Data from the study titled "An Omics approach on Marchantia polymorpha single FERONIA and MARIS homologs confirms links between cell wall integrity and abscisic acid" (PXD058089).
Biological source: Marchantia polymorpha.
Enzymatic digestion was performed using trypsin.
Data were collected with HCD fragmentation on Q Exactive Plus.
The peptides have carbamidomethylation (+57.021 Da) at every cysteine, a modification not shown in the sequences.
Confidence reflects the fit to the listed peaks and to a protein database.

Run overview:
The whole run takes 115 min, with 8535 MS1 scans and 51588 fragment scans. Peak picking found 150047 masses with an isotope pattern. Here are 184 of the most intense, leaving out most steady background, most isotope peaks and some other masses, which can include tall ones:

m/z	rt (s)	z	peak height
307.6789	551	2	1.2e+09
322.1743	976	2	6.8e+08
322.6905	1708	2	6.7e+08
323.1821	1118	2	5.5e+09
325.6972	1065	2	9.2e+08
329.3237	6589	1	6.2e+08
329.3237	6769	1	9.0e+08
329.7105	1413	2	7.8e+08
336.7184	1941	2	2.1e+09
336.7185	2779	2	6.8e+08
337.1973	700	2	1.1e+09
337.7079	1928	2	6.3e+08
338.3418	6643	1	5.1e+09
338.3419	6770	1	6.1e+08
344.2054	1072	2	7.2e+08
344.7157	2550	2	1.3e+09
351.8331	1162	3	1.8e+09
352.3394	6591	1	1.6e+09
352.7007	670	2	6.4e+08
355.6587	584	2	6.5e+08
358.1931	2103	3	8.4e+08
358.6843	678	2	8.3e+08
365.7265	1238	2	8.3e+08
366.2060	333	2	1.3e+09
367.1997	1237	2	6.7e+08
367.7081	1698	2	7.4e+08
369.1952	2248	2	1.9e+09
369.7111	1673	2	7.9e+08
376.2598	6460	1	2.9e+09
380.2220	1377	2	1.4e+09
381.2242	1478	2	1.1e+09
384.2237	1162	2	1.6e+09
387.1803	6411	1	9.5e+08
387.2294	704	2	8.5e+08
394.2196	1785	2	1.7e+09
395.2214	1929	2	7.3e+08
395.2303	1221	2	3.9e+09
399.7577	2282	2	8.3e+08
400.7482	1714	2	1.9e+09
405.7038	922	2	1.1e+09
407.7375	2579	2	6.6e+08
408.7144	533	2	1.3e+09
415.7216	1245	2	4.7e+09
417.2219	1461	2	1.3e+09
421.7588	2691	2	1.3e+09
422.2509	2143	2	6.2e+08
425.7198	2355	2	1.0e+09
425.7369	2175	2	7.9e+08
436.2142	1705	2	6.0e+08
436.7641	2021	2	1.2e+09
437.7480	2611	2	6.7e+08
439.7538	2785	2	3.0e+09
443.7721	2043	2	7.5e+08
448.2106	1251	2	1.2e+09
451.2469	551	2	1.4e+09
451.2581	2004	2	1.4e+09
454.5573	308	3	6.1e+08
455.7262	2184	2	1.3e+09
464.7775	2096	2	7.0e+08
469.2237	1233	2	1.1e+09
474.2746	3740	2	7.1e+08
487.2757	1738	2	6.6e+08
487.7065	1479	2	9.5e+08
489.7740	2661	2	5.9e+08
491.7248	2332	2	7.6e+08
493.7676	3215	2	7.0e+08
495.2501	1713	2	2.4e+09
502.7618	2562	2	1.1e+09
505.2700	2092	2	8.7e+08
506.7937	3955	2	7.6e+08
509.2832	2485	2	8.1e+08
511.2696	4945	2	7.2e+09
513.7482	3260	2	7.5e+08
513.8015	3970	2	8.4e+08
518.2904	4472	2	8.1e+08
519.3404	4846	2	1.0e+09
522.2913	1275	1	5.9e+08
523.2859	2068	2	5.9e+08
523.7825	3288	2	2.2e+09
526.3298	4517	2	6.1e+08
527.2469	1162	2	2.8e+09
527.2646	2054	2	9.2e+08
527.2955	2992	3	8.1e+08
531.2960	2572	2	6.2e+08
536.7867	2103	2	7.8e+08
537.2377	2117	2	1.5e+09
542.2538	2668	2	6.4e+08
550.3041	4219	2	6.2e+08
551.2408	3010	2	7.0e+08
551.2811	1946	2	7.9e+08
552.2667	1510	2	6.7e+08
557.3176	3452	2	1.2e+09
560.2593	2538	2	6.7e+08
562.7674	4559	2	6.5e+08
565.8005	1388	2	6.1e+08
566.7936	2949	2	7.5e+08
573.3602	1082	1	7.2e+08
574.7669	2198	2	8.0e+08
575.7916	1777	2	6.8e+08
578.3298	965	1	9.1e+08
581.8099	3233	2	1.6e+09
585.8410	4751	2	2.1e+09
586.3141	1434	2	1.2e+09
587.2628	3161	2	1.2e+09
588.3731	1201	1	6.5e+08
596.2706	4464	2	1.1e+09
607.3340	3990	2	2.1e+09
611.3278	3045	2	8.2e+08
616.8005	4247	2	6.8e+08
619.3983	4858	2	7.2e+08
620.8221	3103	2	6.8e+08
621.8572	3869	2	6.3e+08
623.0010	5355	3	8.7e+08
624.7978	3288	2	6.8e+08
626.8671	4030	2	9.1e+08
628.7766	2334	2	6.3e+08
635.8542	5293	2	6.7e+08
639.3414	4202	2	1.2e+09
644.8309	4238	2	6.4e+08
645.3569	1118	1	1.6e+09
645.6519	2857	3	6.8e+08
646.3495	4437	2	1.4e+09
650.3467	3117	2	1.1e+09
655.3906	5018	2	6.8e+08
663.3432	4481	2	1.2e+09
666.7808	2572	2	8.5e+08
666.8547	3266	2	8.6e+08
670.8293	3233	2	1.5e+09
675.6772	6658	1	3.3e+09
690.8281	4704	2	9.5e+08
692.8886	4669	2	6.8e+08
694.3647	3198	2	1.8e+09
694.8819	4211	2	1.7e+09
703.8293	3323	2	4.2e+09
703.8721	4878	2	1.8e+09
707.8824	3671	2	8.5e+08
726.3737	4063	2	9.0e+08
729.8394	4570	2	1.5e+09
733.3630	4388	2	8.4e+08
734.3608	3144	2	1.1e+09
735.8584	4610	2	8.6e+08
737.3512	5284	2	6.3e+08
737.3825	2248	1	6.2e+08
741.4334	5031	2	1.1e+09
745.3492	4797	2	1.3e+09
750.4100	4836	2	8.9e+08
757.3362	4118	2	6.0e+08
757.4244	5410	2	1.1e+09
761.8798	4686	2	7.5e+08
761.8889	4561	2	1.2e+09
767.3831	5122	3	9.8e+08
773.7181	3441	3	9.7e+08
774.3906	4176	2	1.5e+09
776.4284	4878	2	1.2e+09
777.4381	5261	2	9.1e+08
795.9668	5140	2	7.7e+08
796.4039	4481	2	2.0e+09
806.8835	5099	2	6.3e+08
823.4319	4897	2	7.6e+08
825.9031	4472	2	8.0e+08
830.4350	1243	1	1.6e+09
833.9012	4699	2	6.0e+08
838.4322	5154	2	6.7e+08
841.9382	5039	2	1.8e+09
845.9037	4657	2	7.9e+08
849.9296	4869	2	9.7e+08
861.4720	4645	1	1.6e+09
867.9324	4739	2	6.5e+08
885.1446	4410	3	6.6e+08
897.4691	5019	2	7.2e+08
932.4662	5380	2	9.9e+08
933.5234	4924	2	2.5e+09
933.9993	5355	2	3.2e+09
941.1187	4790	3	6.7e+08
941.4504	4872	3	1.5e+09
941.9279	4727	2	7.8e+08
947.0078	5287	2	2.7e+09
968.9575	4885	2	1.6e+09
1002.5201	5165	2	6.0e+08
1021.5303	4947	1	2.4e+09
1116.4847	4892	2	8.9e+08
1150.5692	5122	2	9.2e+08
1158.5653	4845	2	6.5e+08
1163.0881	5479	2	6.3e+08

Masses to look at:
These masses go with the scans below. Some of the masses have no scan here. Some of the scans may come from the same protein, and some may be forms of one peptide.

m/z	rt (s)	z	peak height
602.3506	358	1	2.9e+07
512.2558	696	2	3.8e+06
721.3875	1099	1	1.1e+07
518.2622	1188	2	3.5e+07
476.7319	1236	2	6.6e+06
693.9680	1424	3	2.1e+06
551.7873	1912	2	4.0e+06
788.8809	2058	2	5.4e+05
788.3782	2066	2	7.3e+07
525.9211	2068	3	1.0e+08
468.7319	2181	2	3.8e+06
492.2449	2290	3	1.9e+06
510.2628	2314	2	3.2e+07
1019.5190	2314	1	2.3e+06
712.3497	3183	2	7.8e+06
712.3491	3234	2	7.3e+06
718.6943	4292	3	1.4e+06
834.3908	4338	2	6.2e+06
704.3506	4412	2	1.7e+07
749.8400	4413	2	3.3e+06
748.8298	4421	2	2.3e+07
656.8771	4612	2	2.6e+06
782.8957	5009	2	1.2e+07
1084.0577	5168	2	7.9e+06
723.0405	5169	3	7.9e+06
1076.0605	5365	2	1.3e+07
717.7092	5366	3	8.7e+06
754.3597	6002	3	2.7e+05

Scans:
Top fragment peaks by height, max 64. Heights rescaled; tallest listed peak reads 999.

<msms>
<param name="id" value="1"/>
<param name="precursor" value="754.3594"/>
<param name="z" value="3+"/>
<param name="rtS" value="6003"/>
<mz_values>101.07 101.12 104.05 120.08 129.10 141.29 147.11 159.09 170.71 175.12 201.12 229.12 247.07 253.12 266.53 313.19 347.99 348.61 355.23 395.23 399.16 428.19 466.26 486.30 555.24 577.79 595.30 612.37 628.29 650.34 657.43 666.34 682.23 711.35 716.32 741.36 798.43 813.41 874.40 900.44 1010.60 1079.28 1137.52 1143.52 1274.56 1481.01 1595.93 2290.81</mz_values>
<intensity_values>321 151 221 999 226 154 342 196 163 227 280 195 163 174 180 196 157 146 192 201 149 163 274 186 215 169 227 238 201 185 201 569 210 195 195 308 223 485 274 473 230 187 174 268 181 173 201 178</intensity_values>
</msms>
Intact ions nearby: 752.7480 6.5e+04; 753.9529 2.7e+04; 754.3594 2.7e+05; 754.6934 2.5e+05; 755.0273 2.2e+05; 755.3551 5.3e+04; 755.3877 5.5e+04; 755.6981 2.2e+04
Explained peaks: no ion series assigned
Assignment: none found

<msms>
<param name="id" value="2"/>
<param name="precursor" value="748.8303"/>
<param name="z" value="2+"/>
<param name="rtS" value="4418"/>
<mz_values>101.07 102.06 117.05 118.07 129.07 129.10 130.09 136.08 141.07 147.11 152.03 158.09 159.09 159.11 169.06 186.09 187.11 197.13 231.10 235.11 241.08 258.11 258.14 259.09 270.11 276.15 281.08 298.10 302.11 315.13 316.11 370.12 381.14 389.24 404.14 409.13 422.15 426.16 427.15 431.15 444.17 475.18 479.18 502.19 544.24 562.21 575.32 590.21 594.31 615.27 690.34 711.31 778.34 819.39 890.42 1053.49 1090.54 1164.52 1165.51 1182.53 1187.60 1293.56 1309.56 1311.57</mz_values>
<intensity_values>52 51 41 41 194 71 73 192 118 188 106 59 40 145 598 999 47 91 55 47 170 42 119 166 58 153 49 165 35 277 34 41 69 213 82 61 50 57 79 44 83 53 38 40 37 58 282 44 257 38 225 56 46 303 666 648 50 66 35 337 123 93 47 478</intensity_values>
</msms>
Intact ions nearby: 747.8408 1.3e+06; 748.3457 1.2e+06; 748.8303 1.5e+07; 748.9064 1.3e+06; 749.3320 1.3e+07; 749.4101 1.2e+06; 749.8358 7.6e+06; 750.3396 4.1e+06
Explained peaks:
- y1, 147.11
- y2, 276.15
- y3, 389.24
- y4, 575.32
- y5, 690.34
- y6, 819.39
- y7, 890.42
- y8, 1053.49
- y9, 1182.53
- y10, 1311.57
- b2, 186.09
- b3, 315.13
- b4, 444.17
- y1-H2O, 129.10
- y1-NH3, 130.09
- y2-H2O, 258.14
- y9-H2O, 1164.52
- y9-NH3, 1165.51
- y10-H2O, 1293.56
- y11-H2O++, 711.31
- b2-NH3, 169.06
- b3-NH3, 298.10
- b4-H2O, 426.16
- b4-NH3, 427.15
- b5-NH3, 590.21
- a2, 158.09
- internal EE-CO, 231.10
- internal YA, 235.11
- internal EE-H2O, 241.08
- internal QE, 258.11
- internal EE, 259.09
- internal DW, 302.11
- internal AED, 316.11
- internal EEY-H2O, 404.14
- internal EEY, 422.15
- internal EDW, 431.15
- internal YAED, 479.18
- internal AEDW, 502.19
- internal EDWL, 544.24
- imm(Q), 101.07
- imm(E), 102.06
- imm(Y), 136.08
- imm(W), 159.09
Assignment: GQEEYAEDWLEK
Certainty: 99%
From: Alpha-1,4 glucan phosphorylase (AXG93_1335s1250, A0A176W7D3)

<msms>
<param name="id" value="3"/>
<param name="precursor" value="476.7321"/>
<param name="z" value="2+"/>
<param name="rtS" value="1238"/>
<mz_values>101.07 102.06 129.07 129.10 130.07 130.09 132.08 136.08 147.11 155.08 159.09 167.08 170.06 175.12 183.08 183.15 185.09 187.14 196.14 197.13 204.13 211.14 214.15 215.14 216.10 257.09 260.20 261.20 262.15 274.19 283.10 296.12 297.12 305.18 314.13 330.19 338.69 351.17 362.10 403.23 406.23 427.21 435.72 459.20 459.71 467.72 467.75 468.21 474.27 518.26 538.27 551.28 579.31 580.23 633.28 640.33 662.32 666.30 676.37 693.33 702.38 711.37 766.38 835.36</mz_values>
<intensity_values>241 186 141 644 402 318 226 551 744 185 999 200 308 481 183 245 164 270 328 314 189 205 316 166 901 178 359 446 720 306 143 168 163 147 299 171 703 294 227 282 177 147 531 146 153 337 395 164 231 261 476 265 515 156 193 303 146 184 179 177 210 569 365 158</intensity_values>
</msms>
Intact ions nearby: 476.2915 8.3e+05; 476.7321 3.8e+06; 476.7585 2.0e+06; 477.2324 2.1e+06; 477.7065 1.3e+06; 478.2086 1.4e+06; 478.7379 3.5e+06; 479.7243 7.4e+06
Explained peaks:
- y1, 147.11
- y2, 204.13
- y3, 351.17
- y5, 551.28
- y7, 766.38
- y1-H2O, 129.10
- y1-NH3, 130.09
- y6-NH3, 662.32
- y7-CH4SO, 702.38
- imm(Q), 101.07
- imm(W), 159.09
Assignment: WSQTVM(ox)GK
Certainty: 99%
From: Alpha-1,4 glucan phosphorylase (AXG93_1335s1250, A0A176W7D3)

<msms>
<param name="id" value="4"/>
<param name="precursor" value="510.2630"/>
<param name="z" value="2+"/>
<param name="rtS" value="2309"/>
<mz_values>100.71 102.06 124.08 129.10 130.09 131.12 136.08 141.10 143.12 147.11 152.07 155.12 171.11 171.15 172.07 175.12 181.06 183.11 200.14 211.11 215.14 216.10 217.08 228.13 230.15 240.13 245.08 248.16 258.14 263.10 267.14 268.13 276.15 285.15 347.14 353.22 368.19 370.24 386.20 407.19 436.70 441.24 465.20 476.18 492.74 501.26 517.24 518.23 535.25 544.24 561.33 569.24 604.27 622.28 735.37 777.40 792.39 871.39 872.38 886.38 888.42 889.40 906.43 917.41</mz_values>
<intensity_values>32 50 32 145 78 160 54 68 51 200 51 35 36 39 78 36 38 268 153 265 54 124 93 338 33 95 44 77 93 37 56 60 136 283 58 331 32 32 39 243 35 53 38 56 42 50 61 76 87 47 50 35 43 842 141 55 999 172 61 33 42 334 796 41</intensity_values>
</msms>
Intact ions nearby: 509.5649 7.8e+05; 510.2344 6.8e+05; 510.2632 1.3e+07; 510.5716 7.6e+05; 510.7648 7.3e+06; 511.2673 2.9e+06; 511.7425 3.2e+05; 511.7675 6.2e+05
Explained peaks:
- y1, 147.11
- y2, 276.15
- y3, 407.19
- y4, 535.25
- y4++, 268.13
- y5, 622.28
- y6, 735.37
- y6++, 368.19
- y7, 792.39
- y8, 906.43
- b2, 228.13
- b3, 285.15
- y1-H2O, 129.10
- y1-NH3, 130.09
- y2-H2O, 258.14
- y4-H2O, 517.24
- y4-NH3, 518.23
- y5-H2O, 604.27
- y8-H2O, 888.42
- y8-NH3, 889.40
- b2-NH3, 211.11
- b3-H2O, 267.14
- a2, 200.14
- p-H2O++, 501.26
- internal GL-CO, 143.12
- internal GL, 171.11
- internal NG, 172.07
- internal SQ, 216.10
- internal SQM, 347.14
- internal GLSQ, 386.20
- internal SQME, 476.18
- imm(E), 102.06
Assignment: INGLSQMEK
Certainty: 99%
From: ATP synthase subunit b, chloroplastic (atpF, P06291)

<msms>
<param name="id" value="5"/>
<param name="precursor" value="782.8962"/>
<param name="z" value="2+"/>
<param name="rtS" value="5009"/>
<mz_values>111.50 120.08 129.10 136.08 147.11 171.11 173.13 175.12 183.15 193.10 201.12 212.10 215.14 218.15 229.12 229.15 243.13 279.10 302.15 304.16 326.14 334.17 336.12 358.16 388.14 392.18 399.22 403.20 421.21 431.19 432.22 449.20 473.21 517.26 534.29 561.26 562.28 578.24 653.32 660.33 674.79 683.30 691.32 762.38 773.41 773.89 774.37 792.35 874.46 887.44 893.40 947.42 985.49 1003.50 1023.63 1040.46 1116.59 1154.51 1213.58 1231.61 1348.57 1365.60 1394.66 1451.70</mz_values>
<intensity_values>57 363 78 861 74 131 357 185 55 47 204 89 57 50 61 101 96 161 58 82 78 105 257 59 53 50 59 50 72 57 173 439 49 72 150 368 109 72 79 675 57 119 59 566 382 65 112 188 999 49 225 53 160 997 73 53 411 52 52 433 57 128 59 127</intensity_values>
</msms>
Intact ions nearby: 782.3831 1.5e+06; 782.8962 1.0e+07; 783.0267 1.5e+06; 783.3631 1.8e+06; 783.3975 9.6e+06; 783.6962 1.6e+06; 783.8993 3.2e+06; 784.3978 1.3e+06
Explained peaks:
- y1, 175.12
- y2, 304.16
- y3, 432.22
- y4, 561.26
- y5, 660.33
- y6, 773.41
- y7, 874.46
- y8, 1003.50
- y9, 1116.59
- y10, 1231.61
- y12, 1451.70
- b2, 171.11
- b3, 334.17
- b4, 449.20
- b5, 562.28
- b6, 691.32
- y8-H2O, 985.49
- b4-H2O, 431.19
- b8-H2O, 887.44
- a4, 421.21
- a5, 534.29
- p-H2O++, 773.89
- internal DL-CO, 201.12
- internal TI, 215.14
- internal DL, 229.12
- internal LE, 243.13
- internal YD, 279.10
- internal GYD, 336.12
- internal DLE, 358.16
- internal YDL, 392.18
- imm(Y), 136.08
Assignment: LGYDLETIVEQER
Certainty: 99%
From: Alpha-1,4 glucan phosphorylase (AXG93_1335s1250, A0A176W7D3)

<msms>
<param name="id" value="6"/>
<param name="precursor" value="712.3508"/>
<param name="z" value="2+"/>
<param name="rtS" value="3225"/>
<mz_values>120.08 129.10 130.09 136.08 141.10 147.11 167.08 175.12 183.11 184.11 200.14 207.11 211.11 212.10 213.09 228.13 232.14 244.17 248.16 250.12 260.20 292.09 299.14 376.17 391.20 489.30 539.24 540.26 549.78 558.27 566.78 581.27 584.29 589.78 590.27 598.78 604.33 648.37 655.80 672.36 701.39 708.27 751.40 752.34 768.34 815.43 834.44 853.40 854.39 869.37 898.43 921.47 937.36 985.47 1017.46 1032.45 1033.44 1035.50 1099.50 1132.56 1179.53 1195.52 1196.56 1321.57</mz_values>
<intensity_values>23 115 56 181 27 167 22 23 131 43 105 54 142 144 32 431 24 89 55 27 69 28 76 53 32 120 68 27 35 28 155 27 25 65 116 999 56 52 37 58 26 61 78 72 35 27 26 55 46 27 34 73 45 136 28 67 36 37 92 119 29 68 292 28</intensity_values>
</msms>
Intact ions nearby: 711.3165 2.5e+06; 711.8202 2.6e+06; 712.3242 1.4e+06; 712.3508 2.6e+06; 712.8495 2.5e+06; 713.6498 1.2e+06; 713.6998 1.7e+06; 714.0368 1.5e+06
Explained peaks:
- y1, 147.11
- y2, 260.20
- y4, 489.30
- y5, 604.33
- y6, 751.40
- y7, 898.43
- y8, 985.47
- y10, 1196.56
- y10++, 598.78
- y11++, 655.80
- b2, 228.13
- y1-H2O, 129.10
- y1-NH3, 130.09
- y7-CH4SO, 834.44
- y8-CH4SO, 921.47
- y10-CH4SO, 1132.56
- y10-NH3, 1179.53
- y10-CH4SO++, 566.78
- y10-H2O++, 589.78
- y10-NH3++, 590.27
- b2-NH3, 211.11
- a2, 200.14
- internal NP-CO, 184.11
- internal NP, 212.10
- internal PNS, 299.14
- internal PNSM(ox)FD, 708.27
- imm(F), 120.08
Assignment: INPNSM(ox)FDTQIK
Certainty: 99%
From: Alpha-1,4 glucan phosphorylase (AXG93_1335s1250, A0A176W7D3)

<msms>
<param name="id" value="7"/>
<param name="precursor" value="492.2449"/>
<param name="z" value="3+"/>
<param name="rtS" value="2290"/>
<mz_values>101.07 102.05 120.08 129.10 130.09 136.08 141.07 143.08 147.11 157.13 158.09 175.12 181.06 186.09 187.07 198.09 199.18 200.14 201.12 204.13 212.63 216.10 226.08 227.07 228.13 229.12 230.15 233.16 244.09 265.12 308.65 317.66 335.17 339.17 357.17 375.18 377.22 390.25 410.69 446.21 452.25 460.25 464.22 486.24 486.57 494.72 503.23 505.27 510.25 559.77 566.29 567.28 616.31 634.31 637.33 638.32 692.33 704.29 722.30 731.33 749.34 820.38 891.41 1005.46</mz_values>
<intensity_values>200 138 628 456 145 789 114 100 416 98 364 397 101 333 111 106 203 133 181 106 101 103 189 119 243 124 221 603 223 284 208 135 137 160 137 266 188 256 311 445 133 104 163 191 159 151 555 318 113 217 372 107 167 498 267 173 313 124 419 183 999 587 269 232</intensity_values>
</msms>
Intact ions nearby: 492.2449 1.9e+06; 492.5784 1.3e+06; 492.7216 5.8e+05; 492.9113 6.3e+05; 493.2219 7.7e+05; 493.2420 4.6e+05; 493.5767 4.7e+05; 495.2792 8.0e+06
Explained peaks:
- y1, 175.12
- y3, 390.25
- y4, 505.27
- y5, 634.31
- y5++, 317.66
- y6, 749.34
- y6++, 375.18
- y7, 820.38
- y7++, 410.69
- y8, 891.41
- y8++, 446.21
- y9, 1005.46
- y9++, 503.23
- y10++, 559.77
- b2, 244.09
- b3, 357.17
- y1-NH3, 158.09
- y5-H2O++, 308.65
- y6-H2O, 731.33
- y9-NH3++, 494.72
- b2-H2O, 226.08
- b2-NH3, 227.07
- b3-H2O, 339.17
- b4-H2O, 452.25
- b5-H2O, 566.29
- b5-NH3, 567.28
- b6-H2O, 637.33
- b6-NH3, 638.32
- a1, 101.07
- a2, 216.10
- p-H2O+++, 486.24
- p-NH3+++, 486.57
- internal AA, 143.08
- internal NA, 186.09
- internal AD, 187.07
- internal IN-CO, 200.14
- internal DL-CO, 201.12
- internal IN, 228.13
- internal DL, 229.12
- imm(E), 102.05
Assignment: QDLINAADEDSKR
Certainty: 99%
From: ATP synthase subunit b, chloroplastic (atpF, P06291)

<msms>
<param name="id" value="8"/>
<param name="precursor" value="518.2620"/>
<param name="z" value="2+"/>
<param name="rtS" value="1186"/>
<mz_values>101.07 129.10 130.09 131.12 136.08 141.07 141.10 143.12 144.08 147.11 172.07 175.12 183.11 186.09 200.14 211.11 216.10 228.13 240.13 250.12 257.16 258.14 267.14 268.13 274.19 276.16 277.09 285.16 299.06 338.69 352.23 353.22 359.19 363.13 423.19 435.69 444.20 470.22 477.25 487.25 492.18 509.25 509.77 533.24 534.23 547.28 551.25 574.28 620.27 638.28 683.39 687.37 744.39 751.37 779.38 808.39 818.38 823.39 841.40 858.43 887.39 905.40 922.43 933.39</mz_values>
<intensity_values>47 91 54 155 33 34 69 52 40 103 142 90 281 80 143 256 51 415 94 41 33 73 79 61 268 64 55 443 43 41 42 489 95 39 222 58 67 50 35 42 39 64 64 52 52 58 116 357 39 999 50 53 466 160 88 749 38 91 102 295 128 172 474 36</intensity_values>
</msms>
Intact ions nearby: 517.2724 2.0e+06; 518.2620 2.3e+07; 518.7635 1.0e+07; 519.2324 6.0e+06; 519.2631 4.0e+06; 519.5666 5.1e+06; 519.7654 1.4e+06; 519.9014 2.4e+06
Relative to scan 4, the neutral mass is about 16.00 Da heavier. Shared peaks include scan 4's b2, b3, y1 and y2. Shifted by that mass: scan 4's y3 to 423.19, y4 to 551.25, y5 to 638.28, y6 to 751.37, y7 to 808.39.
Explained peaks:
- y1, 147.11
- y2, 276.16
- y3, 423.19
- y4, 551.25
- y5, 638.28
- y6, 751.37
- y7, 808.39
- y8, 922.43
- b2, 228.13
- b3, 285.16
- y1-H2O, 129.10
- y1-NH3, 130.09
- y2-H2O, 258.14
- y3-CH4SO, 359.19
- y4-CH4SO, 487.25
- y4-H2O, 533.24
- y4-NH3, 534.23
- y5-CH4SO, 574.28
- y5-H2O, 620.27
- y6-CH4SO, 687.37
- y7-CH4SO, 744.39
- y8-CH4SO, 858.43
- y8-NH3, 905.40
- b2-NH3, 211.11
- b3-H2O, 267.14
- b3-NH3, 268.13
- a2, 200.14
- a3, 257.16
- p-H2O++, 509.25
- internal NG-CO, 144.08
- internal NG, 172.07
- internal SQ, 216.10
- internal M(ox)E, 277.09
- internal SQM(ox), 363.13
- internal SQM(ox)E, 492.18
- imm(Q), 101.07
Assignment: INGLSQM(ox)EK
Certainty: 99%
From: ATP synthase subunit b, chloroplastic (atpF, P06291)

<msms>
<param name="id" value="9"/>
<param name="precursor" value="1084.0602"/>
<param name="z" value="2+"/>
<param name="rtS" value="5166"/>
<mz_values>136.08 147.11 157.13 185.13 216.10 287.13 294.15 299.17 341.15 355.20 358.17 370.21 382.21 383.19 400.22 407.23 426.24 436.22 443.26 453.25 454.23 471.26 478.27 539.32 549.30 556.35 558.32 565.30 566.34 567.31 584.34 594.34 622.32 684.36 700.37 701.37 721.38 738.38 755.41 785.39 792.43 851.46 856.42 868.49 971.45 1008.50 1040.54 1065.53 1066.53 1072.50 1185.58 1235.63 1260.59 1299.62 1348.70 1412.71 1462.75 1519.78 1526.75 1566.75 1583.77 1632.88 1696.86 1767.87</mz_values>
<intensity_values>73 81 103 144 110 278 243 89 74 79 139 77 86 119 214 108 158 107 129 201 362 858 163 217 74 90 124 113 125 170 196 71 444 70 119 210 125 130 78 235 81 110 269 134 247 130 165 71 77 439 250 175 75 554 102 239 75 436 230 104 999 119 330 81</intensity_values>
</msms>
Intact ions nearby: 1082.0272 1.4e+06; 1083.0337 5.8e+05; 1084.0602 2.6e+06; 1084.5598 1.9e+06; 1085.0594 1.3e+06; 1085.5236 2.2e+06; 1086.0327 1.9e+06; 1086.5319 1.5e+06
Explained peaks:
- y1, 147.11
- y2, 294.15
- y3, 407.23
- y4, 478.27
- y5, 565.30
- y6, 622.32
- y7, 785.39
- y8, 856.42
- y9, 971.45
- y10, 1072.50
- y11, 1185.58
- y12, 1299.62
- y13, 1412.71
- y14, 1526.75
- y15, 1583.77
- y16, 1696.86
- b2, 185.13
- b4, 400.22
- b5, 471.26
- b6, 584.34
- b8, 755.41
- b9, 868.49
- y6-CH4SO, 558.32
- y8-CH4SO, 792.43
- y10-CH4SO, 1008.50
- y12-CH4SO, 1235.63
- y13-CH4SO, 1348.70
- y14-CH4SO, 1462.75
- y15-CH4SO, 1519.78
- y15-NH3, 1566.75
- b4-H2O, 382.21
- b4-NH3, 383.19
- b5-H2O, 453.25
- b5-NH3, 454.23
- b6-H2O, 566.34
- b6-NH3, 567.31
- b8-NH3, 738.38
- b9-NH3, 851.46
- a2, 157.13
- a5, 443.26
- a6, 556.35
- internal TN, 216.10
- internal TNA, 287.13
- internal NAI, 299.17
- imm(Y), 136.08
Assignment: ALTNAIGNLNLTDAYGSALM(ox)K
Certainty: 99%
From: Alpha-1,4 glucan phosphorylase (AXG93_1335s1250, A0A176W7D3)

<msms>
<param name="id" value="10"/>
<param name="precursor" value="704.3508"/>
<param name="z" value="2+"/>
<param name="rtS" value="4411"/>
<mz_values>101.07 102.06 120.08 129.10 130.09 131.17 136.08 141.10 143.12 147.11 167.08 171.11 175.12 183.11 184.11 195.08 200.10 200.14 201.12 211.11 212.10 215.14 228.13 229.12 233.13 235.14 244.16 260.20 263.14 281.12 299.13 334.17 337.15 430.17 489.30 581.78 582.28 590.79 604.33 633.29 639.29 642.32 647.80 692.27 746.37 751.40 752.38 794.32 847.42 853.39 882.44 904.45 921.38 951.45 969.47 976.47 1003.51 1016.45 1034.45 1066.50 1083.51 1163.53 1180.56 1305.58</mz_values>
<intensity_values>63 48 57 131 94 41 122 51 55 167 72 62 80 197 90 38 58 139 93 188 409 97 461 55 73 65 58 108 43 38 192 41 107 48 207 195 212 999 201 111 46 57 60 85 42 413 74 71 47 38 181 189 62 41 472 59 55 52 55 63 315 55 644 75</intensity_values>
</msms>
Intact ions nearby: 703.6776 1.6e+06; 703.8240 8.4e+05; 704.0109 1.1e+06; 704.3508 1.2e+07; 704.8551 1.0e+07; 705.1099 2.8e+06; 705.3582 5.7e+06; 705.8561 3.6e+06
Compared with scan 6, the neutral mass is about 16.00 Da lighter. Shared peaks include that scan's b2, y1, y2, y4, y5 and y6. Moved by the same mass, divided by the ion's charge: that scan's y7 to 882.44, y8 to 969.47, y10 to 1180.56, y10++ to 590.79, y11++ to 647.80.
Explained peaks:
- y1, 147.11
- y2, 260.20
- y4, 489.30
- y5, 604.33
- y6, 751.40
- y7, 882.44
- y8, 969.47
- y9, 1083.51
- y10, 1180.56
- y10++, 590.79
- y11++, 647.80
- b2, 228.13
- y1-H2O, 129.10
- y1-NH3, 130.09
- y8-H2O, 951.45
- y10-NH3, 1163.53
- y10-H2O++, 581.78
- y10-NH3++, 582.28
- b2-NH3, 211.11
- b6-H2O, 639.29
- a2, 200.14
- internal NP-CO, 184.11
- internal NP, 212.10
- internal PNS-H2O, 281.12
- internal PNS, 299.13
- internal PNSM, 430.17
- internal PNSMFD, 692.27
- imm(Q), 101.07
- imm(F), 120.08
Assignment: INPNSMFDTQIK
Certainty: 99%
From: Alpha-1,4 glucan phosphorylase (AXG93_1335s1250, A0A176W7D3)

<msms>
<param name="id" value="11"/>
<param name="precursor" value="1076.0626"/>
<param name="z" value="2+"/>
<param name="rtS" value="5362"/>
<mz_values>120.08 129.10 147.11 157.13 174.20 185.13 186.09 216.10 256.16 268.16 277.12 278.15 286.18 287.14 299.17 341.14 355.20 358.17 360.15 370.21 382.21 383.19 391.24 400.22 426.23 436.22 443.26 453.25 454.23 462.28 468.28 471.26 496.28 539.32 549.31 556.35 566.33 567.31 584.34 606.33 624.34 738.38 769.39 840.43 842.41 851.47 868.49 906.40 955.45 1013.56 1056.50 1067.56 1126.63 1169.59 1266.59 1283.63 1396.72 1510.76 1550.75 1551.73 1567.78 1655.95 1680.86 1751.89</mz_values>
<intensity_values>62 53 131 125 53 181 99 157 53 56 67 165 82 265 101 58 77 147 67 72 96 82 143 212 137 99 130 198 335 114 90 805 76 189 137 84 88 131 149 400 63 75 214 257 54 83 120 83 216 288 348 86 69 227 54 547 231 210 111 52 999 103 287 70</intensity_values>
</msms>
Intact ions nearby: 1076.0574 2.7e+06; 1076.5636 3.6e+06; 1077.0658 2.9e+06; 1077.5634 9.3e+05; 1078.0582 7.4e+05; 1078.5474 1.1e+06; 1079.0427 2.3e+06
Relative to scan 9, the neutral mass is about 16.00 Da lighter. The peaks in common include scan 9's b2, b4, b5, b6, b9 and y1. Shifted by that mass: that scan's y2 to 278.15, y3 to 391.24, y4 to 462.28, y5 to 549.31, y6 to 606.33.
Explained peaks:
- y1, 147.11
- y2, 278.15
- y3, 391.24
- y4, 462.28
- y5, 549.31
- y6, 606.33
- y7, 769.39
- y8, 840.43
- y9, 955.45
- y10, 1056.50
- y11, 1169.59
- y12, 1283.63
- y13, 1396.72
- y14, 1510.76
- y15, 1567.78
- y16, 1680.86
- y17, 1751.89
- b2, 185.13
- b3, 286.18
- b4, 400.22
- b5, 471.26
- b6, 584.34
- b9, 868.49
- y1-H2O, 129.10
- y15-NH3, 1550.75
- b3-H2O, 268.16
- b4-H2O, 382.21
- b4-NH3, 383.19
- b5-H2O, 453.25
- b5-NH3, 454.23
- b6-H2O, 566.33
- b6-NH3, 567.31
- b7-NH3, 624.34
- b8-NH3, 738.38
- b9-NH3, 851.47
- a2, 157.13
- a5, 443.26
- a6, 556.35
- internal NA, 186.09
- internal TN, 216.10
- internal TNA, 287.14
- internal NAI, 299.17
Assignment: ALTNAIGNLNLTDAYGSALMK
Certainty: 99%
From: Alpha-1,4 glucan phosphorylase (AXG93_1335s1250, A0A176W7D3)

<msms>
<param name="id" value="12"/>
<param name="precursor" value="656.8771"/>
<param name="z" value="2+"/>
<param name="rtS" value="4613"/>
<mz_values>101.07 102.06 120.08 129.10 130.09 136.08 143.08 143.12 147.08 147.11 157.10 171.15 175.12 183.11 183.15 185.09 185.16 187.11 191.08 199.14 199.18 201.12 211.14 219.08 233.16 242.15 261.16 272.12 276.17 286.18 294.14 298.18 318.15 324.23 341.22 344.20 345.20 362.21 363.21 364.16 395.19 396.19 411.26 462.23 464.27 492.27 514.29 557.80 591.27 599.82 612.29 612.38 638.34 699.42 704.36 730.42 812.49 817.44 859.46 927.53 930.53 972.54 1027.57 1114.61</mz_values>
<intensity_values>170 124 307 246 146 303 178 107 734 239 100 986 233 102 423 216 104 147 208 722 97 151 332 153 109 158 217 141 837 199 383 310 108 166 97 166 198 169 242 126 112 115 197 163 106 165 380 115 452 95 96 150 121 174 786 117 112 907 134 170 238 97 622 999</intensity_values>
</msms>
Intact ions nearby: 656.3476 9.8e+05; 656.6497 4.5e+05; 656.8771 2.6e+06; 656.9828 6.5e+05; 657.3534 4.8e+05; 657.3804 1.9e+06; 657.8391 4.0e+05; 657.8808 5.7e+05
Explained peaks:
- y1, 175.12
- y2, 276.17
- y4, 462.23
- y5, 591.27
- y6, 704.36
- y7, 817.44
- y8, 930.53
- y9, 1027.57
- y9++, 514.29
- y10, 1114.61
- y10++, 557.80
- b2, 199.14
- b3, 286.18
- a2, 171.15
- internal SP-CO, 157.10
- internal PI-CO, 183.15
- internal SP, 185.09
- internal VS, 187.11
- internal PI, 211.14
- internal SPI, 298.18
- internal PIL, 324.23
- imm(E), 102.06
Assignment: VVSPILLEADTR
Certainty: 99%
From: Vacuolar protein sorting-associated protein 54 C-terminal domain-containing protein (Mp_5g09490, A0AAF6BGL7)

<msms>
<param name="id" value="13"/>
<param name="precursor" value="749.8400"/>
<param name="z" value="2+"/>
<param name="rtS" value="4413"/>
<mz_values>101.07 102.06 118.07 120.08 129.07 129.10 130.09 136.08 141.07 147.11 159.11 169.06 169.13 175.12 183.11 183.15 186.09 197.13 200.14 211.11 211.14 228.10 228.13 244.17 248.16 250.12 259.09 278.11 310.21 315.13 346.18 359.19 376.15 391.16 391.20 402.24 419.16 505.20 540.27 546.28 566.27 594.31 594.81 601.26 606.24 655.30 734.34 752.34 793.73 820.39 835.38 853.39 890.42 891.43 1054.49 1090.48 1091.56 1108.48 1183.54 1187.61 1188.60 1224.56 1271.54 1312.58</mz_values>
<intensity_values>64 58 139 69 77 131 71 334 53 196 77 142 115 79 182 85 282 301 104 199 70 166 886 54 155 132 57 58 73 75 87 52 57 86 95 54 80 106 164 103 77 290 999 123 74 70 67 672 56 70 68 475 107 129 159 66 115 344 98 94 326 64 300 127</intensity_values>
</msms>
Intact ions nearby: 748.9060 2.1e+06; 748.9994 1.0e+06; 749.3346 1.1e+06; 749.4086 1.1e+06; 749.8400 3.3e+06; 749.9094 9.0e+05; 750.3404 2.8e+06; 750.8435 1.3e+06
Explained peaks:
- y1, 147.11
- y7, 890.42
- b2, 186.09
- b3, 315.13
- y1-H2O, 129.10
- y1-NH3, 130.09
- b2-NH3, 169.06
- imm(Q), 101.07
- imm(E), 102.06
- imm(Y), 136.08
- y7 M+1, 891.43
Assignment: GQEEYAEDWLEK as its M+2 isotope
Certainty: 50%
Alternative assignments: anything else (prob. 50%)
From: Alpha-1,4 glucan phosphorylase (AXG93_1335s1250, A0A176W7D3), if the peptide is right

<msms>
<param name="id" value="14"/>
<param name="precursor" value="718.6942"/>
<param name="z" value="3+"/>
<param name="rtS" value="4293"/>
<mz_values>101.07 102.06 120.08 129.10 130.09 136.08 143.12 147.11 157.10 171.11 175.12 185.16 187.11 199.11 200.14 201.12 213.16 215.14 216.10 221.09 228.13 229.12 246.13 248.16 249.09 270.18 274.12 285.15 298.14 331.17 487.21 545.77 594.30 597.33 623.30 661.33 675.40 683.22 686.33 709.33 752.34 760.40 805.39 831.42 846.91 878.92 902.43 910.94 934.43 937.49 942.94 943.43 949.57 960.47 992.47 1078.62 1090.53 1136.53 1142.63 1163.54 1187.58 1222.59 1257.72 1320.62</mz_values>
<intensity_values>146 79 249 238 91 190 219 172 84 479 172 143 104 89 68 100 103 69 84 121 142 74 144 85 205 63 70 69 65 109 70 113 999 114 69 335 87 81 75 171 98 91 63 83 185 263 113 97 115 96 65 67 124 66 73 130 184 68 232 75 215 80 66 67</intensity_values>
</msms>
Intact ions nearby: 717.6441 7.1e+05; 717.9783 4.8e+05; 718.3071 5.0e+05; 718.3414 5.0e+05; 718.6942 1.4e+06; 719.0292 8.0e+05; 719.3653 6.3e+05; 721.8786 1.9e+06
Explained peaks:
- y1, 175.12
- y5, 661.33
- y5++, 331.17
- y6, 760.40
- y7, 831.42
- y10, 1142.63
- y14++, 805.39
- y15++, 878.92
- y16++, 942.94
- y17++, 992.47
- b2, 171.11
- b3, 270.18
- y5-CH4SO, 597.33
- y10-CH4SO, 1078.62
- y15-CH4SO++, 846.91
- y16-NH3++, 934.43
- a2, 143.12
- imm(Q), 101.07
- imm(E), 102.06
Assignment: VAVQM(ox)NDTHPTLAVPELM(ox)R
Certainty: 99%
From: Alpha-1,4 glucan phosphorylase (AXG93_1335s1250, A0A176W7D3)

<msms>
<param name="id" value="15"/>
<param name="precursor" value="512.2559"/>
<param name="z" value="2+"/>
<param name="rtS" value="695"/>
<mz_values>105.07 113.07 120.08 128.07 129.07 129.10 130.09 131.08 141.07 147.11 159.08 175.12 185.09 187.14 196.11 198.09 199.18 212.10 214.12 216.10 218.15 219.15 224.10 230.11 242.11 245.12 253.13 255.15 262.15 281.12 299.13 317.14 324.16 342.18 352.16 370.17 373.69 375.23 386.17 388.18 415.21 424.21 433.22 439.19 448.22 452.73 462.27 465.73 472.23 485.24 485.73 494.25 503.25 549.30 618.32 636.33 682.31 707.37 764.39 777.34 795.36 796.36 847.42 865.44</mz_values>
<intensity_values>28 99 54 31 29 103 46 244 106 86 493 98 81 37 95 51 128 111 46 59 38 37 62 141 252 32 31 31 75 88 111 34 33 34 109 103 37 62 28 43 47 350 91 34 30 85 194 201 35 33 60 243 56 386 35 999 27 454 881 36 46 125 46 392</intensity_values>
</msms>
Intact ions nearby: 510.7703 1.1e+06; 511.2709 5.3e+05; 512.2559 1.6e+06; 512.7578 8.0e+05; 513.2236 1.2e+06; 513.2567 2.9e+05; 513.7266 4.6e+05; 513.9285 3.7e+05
Explained peaks:
- y1, 175.12
- y2, 262.15
- y3, 375.23
- y4, 462.27
- y5, 549.30
- y6, 636.33
- y7, 707.37
- y8, 764.39
- y9, 865.44
- y9++, 433.22
- b2, 159.08
- b4, 317.14
- b5, 388.18
- y2-NH3, 245.12
- y6-H2O, 618.32
- y8-H2O++, 373.69
- y9-H2O, 847.42
- y9-H2O++, 424.21
- b2-H2O, 141.07
- b3-H2O, 242.11
- b4-H2O, 299.13
- b5-H2O, 370.17
- a2, 131.08
- p-H2O++, 503.25
- internal GA, 129.07
- internal GAS-H2O, 198.09
- internal TGA-H2O, 212.10
- internal GAS, 216.10
- internal TGA, 230.11
Assignment: GTTGASSSISR
Certainty: 99%
From: Vacuolar protein sorting-associated protein 54 C-terminal domain-containing protein (Mp_5g09490, A0AAF6BGL7)

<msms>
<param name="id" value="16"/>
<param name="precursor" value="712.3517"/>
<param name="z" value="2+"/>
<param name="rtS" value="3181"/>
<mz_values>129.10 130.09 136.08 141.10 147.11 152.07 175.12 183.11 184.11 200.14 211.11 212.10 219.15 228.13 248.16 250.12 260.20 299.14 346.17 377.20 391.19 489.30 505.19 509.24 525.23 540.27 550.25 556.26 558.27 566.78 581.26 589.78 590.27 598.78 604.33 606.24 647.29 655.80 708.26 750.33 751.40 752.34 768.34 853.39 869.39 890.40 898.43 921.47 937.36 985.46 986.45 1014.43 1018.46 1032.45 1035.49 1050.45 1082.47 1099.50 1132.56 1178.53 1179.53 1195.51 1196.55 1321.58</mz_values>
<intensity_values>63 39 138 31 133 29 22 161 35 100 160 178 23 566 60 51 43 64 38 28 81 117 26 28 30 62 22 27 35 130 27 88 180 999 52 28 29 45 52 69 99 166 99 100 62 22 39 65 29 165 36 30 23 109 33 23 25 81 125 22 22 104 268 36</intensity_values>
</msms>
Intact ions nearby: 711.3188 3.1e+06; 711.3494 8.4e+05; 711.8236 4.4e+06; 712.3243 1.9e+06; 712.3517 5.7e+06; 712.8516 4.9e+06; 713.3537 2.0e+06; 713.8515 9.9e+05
The same precursor as scan 6. Recurring here: that scan's y4, y5, y6, y7, y8, y10, y10++ and y11++.
Explained peaks:
- y1, 147.11
- y2, 260.20
- y4, 489.30
- y5, 604.33
- y6, 751.40
- y7, 898.43
- y8, 985.46
- y9, 1099.50
- y9++, 550.25
- y10, 1196.55
- y10++, 598.78
- y11++, 655.80
- b2, 228.13
- y1-H2O, 129.10
- y1-NH3, 130.09
- y8-CH4SO, 921.47
- y9-NH3, 1082.47
- y10-CH4SO, 1132.56
- y10-NH3, 1179.53
- y10-CH4SO++, 566.78
- y10-H2O++, 589.78
- y10-NH3++, 590.27
- y11-NH3++, 647.29
- b2-NH3, 211.11
- b5-NH3, 509.24
- a2, 200.14
- internal NP-CO, 184.11
- internal NP, 212.10
- internal PNS, 299.14
- internal PNSM(ox)FD, 708.26
Assignment: INPNSM(ox)FDTQIK
Certainty: 99%
From: Alpha-1,4 glucan phosphorylase (AXG93_1335s1250, A0A176W7D3)

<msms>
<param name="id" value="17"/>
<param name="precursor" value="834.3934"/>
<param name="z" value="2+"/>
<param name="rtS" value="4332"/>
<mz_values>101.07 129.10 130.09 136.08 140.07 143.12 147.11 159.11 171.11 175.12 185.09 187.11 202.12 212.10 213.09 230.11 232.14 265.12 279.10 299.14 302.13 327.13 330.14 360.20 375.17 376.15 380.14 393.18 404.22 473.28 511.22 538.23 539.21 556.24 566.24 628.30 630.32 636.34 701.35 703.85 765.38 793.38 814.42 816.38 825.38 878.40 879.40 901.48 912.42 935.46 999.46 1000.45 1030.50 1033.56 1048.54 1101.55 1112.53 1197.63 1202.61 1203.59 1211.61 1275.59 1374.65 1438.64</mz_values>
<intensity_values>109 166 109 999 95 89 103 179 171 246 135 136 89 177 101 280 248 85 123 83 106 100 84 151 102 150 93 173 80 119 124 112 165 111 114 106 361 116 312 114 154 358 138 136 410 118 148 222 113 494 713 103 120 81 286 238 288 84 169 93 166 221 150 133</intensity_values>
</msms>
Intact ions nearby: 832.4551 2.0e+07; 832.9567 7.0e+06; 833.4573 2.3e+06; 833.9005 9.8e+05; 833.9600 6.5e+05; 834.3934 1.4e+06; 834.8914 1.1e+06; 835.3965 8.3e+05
Explained peaks:
- y1, 175.12
- y2, 232.14
- y3, 360.20
- y4, 473.28
- y5, 636.34
- y6, 765.38
- y7, 912.42
- y8, 999.46
- y9, 1112.53
- y10, 1275.59
- y11, 1438.64
- b2, 230.11
- b3, 393.18
- b4, 556.24
- y8-CH4SO, 935.46
- y9-CH4SO, 1048.54
- y10-CH4SO, 1211.61
- b2-H2O, 212.10
- b2-NH3, 213.09
- b3-H2O, 375.17
- b3-NH3, 376.15
- b4-H2O, 538.23
- b4-NH3, 539.21
- a1, 101.07
- a2, 202.12
- p-H2O++, 825.38
- internal TY, 265.12
- internal YY-CO, 299.14
- internal YY, 327.13
- internal YISM(ox), 511.22
- imm(Y), 136.08
Assignment: QTYYISM(ox)EYLQGR
Certainty: 99%
From: Alpha-1,4 glucan phosphorylase (AXG93_1335s1250, A0A176W7D3)

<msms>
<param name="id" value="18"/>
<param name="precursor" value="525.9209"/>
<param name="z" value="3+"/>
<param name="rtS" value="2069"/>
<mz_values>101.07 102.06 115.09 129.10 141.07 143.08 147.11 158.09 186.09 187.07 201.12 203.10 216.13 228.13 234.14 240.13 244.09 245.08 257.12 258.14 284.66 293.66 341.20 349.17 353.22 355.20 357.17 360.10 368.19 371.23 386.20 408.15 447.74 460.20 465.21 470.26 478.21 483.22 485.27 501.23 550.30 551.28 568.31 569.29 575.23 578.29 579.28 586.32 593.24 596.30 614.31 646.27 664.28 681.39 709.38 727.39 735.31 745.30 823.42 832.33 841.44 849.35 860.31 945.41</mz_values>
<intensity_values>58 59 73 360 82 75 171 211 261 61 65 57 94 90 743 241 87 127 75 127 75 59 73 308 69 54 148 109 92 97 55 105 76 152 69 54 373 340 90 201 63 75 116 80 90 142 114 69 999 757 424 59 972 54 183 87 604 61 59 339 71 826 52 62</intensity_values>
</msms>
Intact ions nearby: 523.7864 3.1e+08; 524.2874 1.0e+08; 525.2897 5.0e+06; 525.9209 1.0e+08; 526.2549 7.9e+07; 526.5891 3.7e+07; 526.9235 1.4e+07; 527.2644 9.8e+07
Explained peaks:
- y1, 147.11
- y2, 234.14
- y3, 349.17
- y4, 478.21
- y5, 593.24
- y6, 664.28
- y7, 735.31
- y8, 849.35
- b2, 258.14
- b3, 386.20
- b4, 501.23
- b5, 614.31
- b6, 727.39
- b7, 841.44
- y1-H2O, 129.10
- y2-H2O, 216.13
- y4-H2O, 460.20
- y5-H2O, 575.23
- y6-H2O, 646.27
- y8-NH3, 832.33
- y9-NH3, 945.41
- b2-H2O, 240.13
- b3-H2O, 368.19
- b4-H2O, 483.22
- b5-H2O, 596.30
- b6-H2O, 709.38
- b6-H2O++, 355.20
- b7-H2O, 823.42
- b8-H2O++, 447.74
- a1, 102.06
- a5, 586.32
- internal AA-CO, 115.09
- internal AA, 143.08
- internal NA-CO, 158.09
- internal NA, 186.09
- internal AD, 187.07
- internal IN, 228.13
- internal QD, 244.09
- internal DE, 245.08
- internal NAA, 257.12
- internal QDL, 357.17
- internal DED, 360.10
- internal QDLI, 470.26
- internal KQDL, 485.27
- imm(Q), 101.07
Assignment: EKQDLINAADEDSK
Certainty: 99%
From: ATP synthase subunit b, chloroplastic (atpF, P06291)

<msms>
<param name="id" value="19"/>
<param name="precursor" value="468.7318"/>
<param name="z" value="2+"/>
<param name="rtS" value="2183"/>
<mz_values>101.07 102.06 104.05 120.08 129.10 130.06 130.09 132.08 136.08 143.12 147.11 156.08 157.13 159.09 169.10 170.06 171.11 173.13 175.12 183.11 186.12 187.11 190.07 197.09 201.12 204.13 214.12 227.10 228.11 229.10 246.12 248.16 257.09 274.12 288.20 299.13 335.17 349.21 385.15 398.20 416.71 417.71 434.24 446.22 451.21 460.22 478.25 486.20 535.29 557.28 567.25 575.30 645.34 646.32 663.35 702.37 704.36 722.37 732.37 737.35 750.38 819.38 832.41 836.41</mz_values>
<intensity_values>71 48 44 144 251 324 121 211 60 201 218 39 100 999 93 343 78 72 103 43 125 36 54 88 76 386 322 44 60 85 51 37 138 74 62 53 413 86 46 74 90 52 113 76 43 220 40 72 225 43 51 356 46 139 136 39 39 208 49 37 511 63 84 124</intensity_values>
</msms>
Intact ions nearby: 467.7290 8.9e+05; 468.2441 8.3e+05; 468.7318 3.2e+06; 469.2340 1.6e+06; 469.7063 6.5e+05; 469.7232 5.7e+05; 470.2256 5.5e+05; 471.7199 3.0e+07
Compared with scan 3, this peptide measures about 16.00 Da lighter. Recurring here: scan 3's y1 and y2. Moved by the same mass: that scan's y3 to 335.17, y5 to 535.29, y7 to 750.38.
Explained peaks:
- y1, 147.11
- y2, 204.13
- y3, 335.17
- y4, 434.24
- y5, 535.29
- y6, 663.35
- y7, 750.38
- b2, 274.12
- y1-H2O, 129.10
- y1-NH3, 130.09
- y2-H2O, 186.12
- y2-NH3, 187.11
- y6-H2O, 645.34
- y6-NH3, 646.32
- y7-H2O, 732.37
- b3-NH3, 385.15
- b4-NH3, 486.20
- a2, 246.12
- p-NH3++, 460.22
- internal TV-CO, 173.13
- internal TV-H2O, 183.11
- internal TV, 201.12
- imm(Q), 101.07
- imm(M), 104.05
- imm(W), 159.09
Assignment: WSQTVMGK
Certainty: 90%
From: Alpha-1,4 glucan phosphorylase (AXG93_1335s1250, A0A176W7D3)

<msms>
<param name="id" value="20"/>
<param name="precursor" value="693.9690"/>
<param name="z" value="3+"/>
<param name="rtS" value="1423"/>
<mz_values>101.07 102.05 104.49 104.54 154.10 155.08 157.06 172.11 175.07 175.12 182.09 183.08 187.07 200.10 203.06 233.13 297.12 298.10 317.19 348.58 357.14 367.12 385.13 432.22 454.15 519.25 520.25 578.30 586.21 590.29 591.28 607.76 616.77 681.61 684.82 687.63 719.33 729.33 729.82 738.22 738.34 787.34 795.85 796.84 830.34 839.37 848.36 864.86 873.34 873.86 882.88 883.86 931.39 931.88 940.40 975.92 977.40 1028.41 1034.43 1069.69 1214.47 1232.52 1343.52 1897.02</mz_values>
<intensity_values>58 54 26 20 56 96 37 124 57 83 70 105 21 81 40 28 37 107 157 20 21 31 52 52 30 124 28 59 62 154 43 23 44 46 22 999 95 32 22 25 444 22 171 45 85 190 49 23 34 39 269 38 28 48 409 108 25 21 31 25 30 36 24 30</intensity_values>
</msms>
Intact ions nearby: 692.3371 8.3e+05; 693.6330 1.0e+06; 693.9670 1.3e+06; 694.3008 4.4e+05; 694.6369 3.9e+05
Explained peaks:
- y1, 175.12
- y3, 317.19
- y4, 432.22
- y5, 519.25
- y6, 590.29
- y7, 719.33
- y8, 848.36
- y9, 977.40
- y10, 1034.43
- y12, 1232.52
- y12++, 616.77
- y14++, 738.34
- y15++, 795.85
- y16++, 839.37
- y17++, 882.88
- y18++, 940.40
- y19++, 975.92
- b2, 200.10
- y14-H2O++, 729.33
- y14-NH3++, 729.82
- y15-NH3++, 787.34
- y18-H2O++, 931.39
- y18-NH3++, 931.88
- b2-H2O, 182.09
- b2-NH3, 183.08
- b3-H2O, 297.12
- b3-NH3, 298.10
- b4-NH3, 385.13
- b6-H2O, 586.21
- b10-NH3, 1028.41
- b12-NH3, 1214.47
- b12-NH3++, 607.76
- b13-NH3, 1343.52
- b17-NH3++, 873.34
- a1, 101.07
- a2, 172.11
- p-H2O+++, 687.63
- internal SS-H2O, 157.06
- internal SS, 175.07
- internal AD, 187.07
- internal DS, 203.06
- imm(E), 102.05
Assignment: QADSSDSRPTGEEEASDAAR as its M+1 isotope
Certainty: 99%
From: Vacuolar protein sorting-associated protein 54 C-terminal domain-containing protein (Mp_5g09490, A0AAF6BGL7)

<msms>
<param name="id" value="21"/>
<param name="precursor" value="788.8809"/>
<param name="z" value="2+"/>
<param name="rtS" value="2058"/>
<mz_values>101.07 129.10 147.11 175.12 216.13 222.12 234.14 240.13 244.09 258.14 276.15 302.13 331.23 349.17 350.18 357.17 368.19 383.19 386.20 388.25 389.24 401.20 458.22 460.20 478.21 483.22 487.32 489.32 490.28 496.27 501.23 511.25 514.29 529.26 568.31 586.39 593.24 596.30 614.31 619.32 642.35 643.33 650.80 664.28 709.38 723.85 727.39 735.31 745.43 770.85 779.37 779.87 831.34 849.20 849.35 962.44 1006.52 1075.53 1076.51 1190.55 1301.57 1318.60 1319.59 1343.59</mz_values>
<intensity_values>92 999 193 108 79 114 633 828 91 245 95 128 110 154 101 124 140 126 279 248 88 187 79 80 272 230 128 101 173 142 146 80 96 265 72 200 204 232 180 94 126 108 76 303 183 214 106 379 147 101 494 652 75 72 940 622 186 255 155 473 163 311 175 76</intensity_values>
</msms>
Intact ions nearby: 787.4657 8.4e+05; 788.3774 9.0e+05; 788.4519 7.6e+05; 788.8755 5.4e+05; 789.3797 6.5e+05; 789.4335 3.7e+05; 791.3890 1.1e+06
Explained peaks:
- y1, 147.11
- y2, 234.14
- y3, 349.17
- y4, 478.21
- y5, 593.24
- y6, 664.28
- y7, 735.31
- y8, 849.35
- y9, 962.44
- y10, 1075.53
- y11, 1190.55
- y12, 1318.60
- y13++, 723.85
- b2, 258.14
- b3, 386.20
- b4, 501.23
- b5, 614.31
- b6, 727.39
- y1-H2O, 129.10
- y2-H2O, 216.13
- y4-H2O, 460.20
- y8-H2O, 831.34
- y10-H2O++, 529.26
- y12-NH3, 1301.57
- y12-H2O++, 650.80
- b2-H2O, 240.13
- b3-H2O, 368.19
- b4-H2O, 483.22
- b5-H2O, 596.30
- b6-H2O, 709.38
- p-H2O++, 779.37
- p-NH3++, 779.87
- internal QD, 244.09
- internal QDL, 357.17
- imm(Q), 101.07
Assignment: EKQDLINAADEDSK as its M+1 isotope
Certainty: 99%
From: ATP synthase subunit b, chloroplastic (atpF, P06291)

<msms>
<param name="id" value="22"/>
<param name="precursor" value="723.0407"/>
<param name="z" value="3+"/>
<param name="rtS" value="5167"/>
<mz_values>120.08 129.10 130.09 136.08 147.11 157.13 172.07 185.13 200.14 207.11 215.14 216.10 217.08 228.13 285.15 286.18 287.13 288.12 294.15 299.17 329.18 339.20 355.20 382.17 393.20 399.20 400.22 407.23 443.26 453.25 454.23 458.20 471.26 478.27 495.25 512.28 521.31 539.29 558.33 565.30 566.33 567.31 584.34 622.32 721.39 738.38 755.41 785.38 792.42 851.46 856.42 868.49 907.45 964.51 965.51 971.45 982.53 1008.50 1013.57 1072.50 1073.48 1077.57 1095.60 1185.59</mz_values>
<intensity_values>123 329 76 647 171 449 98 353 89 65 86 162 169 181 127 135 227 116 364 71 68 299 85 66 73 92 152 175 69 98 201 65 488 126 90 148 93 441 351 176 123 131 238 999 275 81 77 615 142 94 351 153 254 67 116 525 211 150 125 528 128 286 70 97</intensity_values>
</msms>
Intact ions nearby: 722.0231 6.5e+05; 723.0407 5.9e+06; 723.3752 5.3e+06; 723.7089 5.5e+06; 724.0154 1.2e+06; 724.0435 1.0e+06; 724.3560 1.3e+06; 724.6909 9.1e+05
Same neutral mass as scan 9, at another charge and at about the same time. Recurring here: scan 9's y4, y5, y6, y7, y8, y9, y10 and y11.
Explained peaks:
- y1, 147.11
- y2, 294.15
- y3, 407.23
- y4, 478.27
- y5, 565.30
- y6, 622.32
- y7, 785.38
- y7++, 393.20
- y8, 856.42
- y9, 971.45
- y10, 1072.50
- y11, 1185.59
- b2, 185.13
- b3, 286.18
- b4, 400.22
- b5, 471.26
- b6, 584.34
- b8, 755.41
- b9, 868.49
- b10, 982.53
- b11, 1095.60
- y1-H2O, 129.10
- y1-NH3, 130.09
- y6-CH4SO, 558.33
- y7-CH4SO, 721.39
- y8-CH4SO, 792.42
- y9-CH4SO, 907.45
- y10-CH4SO, 1008.50
- b5-H2O, 453.25
- b5-NH3, 454.23
- b6-H2O, 566.33
- b6-NH3, 567.31
- b8-NH3, 738.38
- b9-NH3, 851.46
- b10-NH3, 965.51
- a2, 157.13
- a5, 443.26
- internal GN, 172.07
- internal NL-CO, 200.14
- internal LT, 215.14
- internal TN, 216.10
- internal TD, 217.08
- internal NL, 228.13
- internal IGN, 285.15
- internal TNA, 287.13
- internal TDA, 288.12
- internal NAI, 299.17
- internal LTN, 329.18
- internal GNLN, 399.20
- imm(Y), 136.08
Assignment: ALTNAIGNLNLTDAYGSALM(ox)K
Certainty: 99%
From: Alpha-1,4 glucan phosphorylase (AXG93_1335s1250, A0A176W7D3)

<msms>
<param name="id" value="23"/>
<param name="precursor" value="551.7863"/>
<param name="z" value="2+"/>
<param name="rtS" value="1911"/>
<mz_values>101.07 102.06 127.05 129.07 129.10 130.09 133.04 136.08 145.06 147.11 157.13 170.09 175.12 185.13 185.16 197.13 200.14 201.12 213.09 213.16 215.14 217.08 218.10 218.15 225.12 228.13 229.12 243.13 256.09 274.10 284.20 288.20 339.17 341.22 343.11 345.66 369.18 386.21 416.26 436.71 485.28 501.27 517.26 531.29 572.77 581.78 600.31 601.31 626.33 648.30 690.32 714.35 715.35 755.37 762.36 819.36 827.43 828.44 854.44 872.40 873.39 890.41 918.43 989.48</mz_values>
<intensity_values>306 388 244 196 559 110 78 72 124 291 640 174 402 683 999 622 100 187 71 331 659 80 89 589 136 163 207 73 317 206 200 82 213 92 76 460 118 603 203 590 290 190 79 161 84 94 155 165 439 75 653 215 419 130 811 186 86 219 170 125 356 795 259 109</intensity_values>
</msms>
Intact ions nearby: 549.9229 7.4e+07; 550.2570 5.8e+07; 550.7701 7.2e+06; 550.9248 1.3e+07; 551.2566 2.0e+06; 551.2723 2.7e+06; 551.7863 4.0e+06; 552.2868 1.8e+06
Explained peaks:
- y1, 175.12
- y2, 288.20
- y3, 416.26
- y4, 531.29
- y6, 762.36
- y7, 890.41
- y8, 989.48
- b2, 213.16
- b3, 341.22
- y7-H2O, 872.40
- y7-NH3, 873.39
- y7-H2O++, 436.71
- a2, 185.16
- imm(Q), 101.07
- imm(C(cam)), 133.04
Assignment: IVQACDQIR
Certainty: 95%
From: Vacuolar protein sorting-associated protein 54 C-terminal domain-containing protein (Mp_5g09490, A0AAF6BGL7)
Further peaks fit a co-eluting peptide: GSELNDVPNR, charge 2, m/z 550.77; its peaks: b2 145.06, b3 274.10, y3 386.21, y4 485.28, y5 600.31, y6 714.35, y7 827.43

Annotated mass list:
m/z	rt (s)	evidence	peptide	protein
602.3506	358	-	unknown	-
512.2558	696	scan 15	GTTGASSSISR	Vacuolar protein sorting-associated protein 54 C-terminal domain-containing protein (A0AAF6BGL7)
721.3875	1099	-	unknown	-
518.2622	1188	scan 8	INGLSQM(ox)EK	atpF
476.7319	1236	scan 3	WSQTVM(ox)GK	Alpha-1,4 glucan phosphorylase (A0A176W7D3)
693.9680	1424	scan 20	QADSSDSRPTGEEEASDAAR as its M+1 isotope	Vacuolar protein sorting-associated protein 54 C-terminal domain-containing protein (A0AAF6BGL7)
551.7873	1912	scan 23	IVQACDQIR	Vacuolar protein sorting-associated protein 54 C-terminal domain-containing protein (A0AAF6BGL7)
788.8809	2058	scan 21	EKQDLINAADEDSK as its M+1 isotope	atpF
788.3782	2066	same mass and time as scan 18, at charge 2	EKQDLINAADEDSK	atpF
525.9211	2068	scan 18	EKQDLINAADEDSK	atpF
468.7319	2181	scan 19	WSQTVMGK	Alpha-1,4 glucan phosphorylase (A0A176W7D3)
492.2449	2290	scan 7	QDLINAADEDSKR	atpF
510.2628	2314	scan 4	INGLSQMEK	atpF
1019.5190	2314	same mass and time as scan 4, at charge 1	INGLSQMEK	atpF
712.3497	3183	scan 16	INPNSM(ox)FDTQIK	Alpha-1,4 glucan phosphorylase (A0A176W7D3)
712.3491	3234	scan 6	INPNSM(ox)FDTQIK	Alpha-1,4 glucan phosphorylase (A0A176W7D3)
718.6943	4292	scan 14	VAVQM(ox)NDTHPTLAVPELM(ox)R	Alpha-1,4 glucan phosphorylase (A0A176W7D3)
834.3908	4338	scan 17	QTYYISM(ox)EYLQGR	Alpha-1,4 glucan phosphorylase (A0A176W7D3)
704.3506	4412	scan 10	INPNSMFDTQIK	Alpha-1,4 glucan phosphorylase (A0A176W7D3)
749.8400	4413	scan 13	GQEEYAEDWLEK as its M+2 isotope (only a guess)	Alpha-1,4 glucan phosphorylase (A0A176W7D3), if the peptide is right
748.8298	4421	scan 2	GQEEYAEDWLEK	Alpha-1,4 glucan phosphorylase (A0A176W7D3)
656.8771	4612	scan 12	VVSPILLEADTR	Vacuolar protein sorting-associated protein 54 C-terminal domain-containing protein (A0AAF6BGL7)
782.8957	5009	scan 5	LGYDLETIVEQER	Alpha-1,4 glucan phosphorylase (A0A176W7D3)
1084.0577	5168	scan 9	ALTNAIGNLNLTDAYGSALM(ox)K	Alpha-1,4 glucan phosphorylase (A0A176W7D3)
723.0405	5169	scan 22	ALTNAIGNLNLTDAYGSALM(ox)K	Alpha-1,4 glucan phosphorylase (A0A176W7D3)
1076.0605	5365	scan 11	ALTNAIGNLNLTDAYGSALMK	Alpha-1,4 glucan phosphorylase (A0A176W7D3)
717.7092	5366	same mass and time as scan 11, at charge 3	ALTNAIGNLNLTDAYGSALMK	Alpha-1,4 glucan phosphorylase (A0A176W7D3)
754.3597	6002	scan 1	unknown	-

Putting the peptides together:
- Scans 2, 3, 5, 6, 9, 10, 11, 14, 16, 17, 19 and 22: 7 peptides of Alpha-1,4 glucan phosphorylase (AXG93_1335s1250, A0A176W7D3). These scans cover residues 92-138, 185-196, 343-361, 397-404 and 569-580 of its 849 residues. Scan 13 may belong here too.
- Scans 4, 7, 8, 18 and 21: 3 peptides of ATP synthase subunit b, chloroplastic (atpF, P06291). These scans cover residues 97-120 of its 184 residues.
- Scans 12, 15, 20 and 23: 4 peptides of Vacuolar protein sorting-associated protein 54 C-terminal domain-containing protein (Mp_5g09490, A0AAF6BGL7). These scans cover residues 249-257, 580-590, 733-752 and 1053-1064 of its 1140 residues.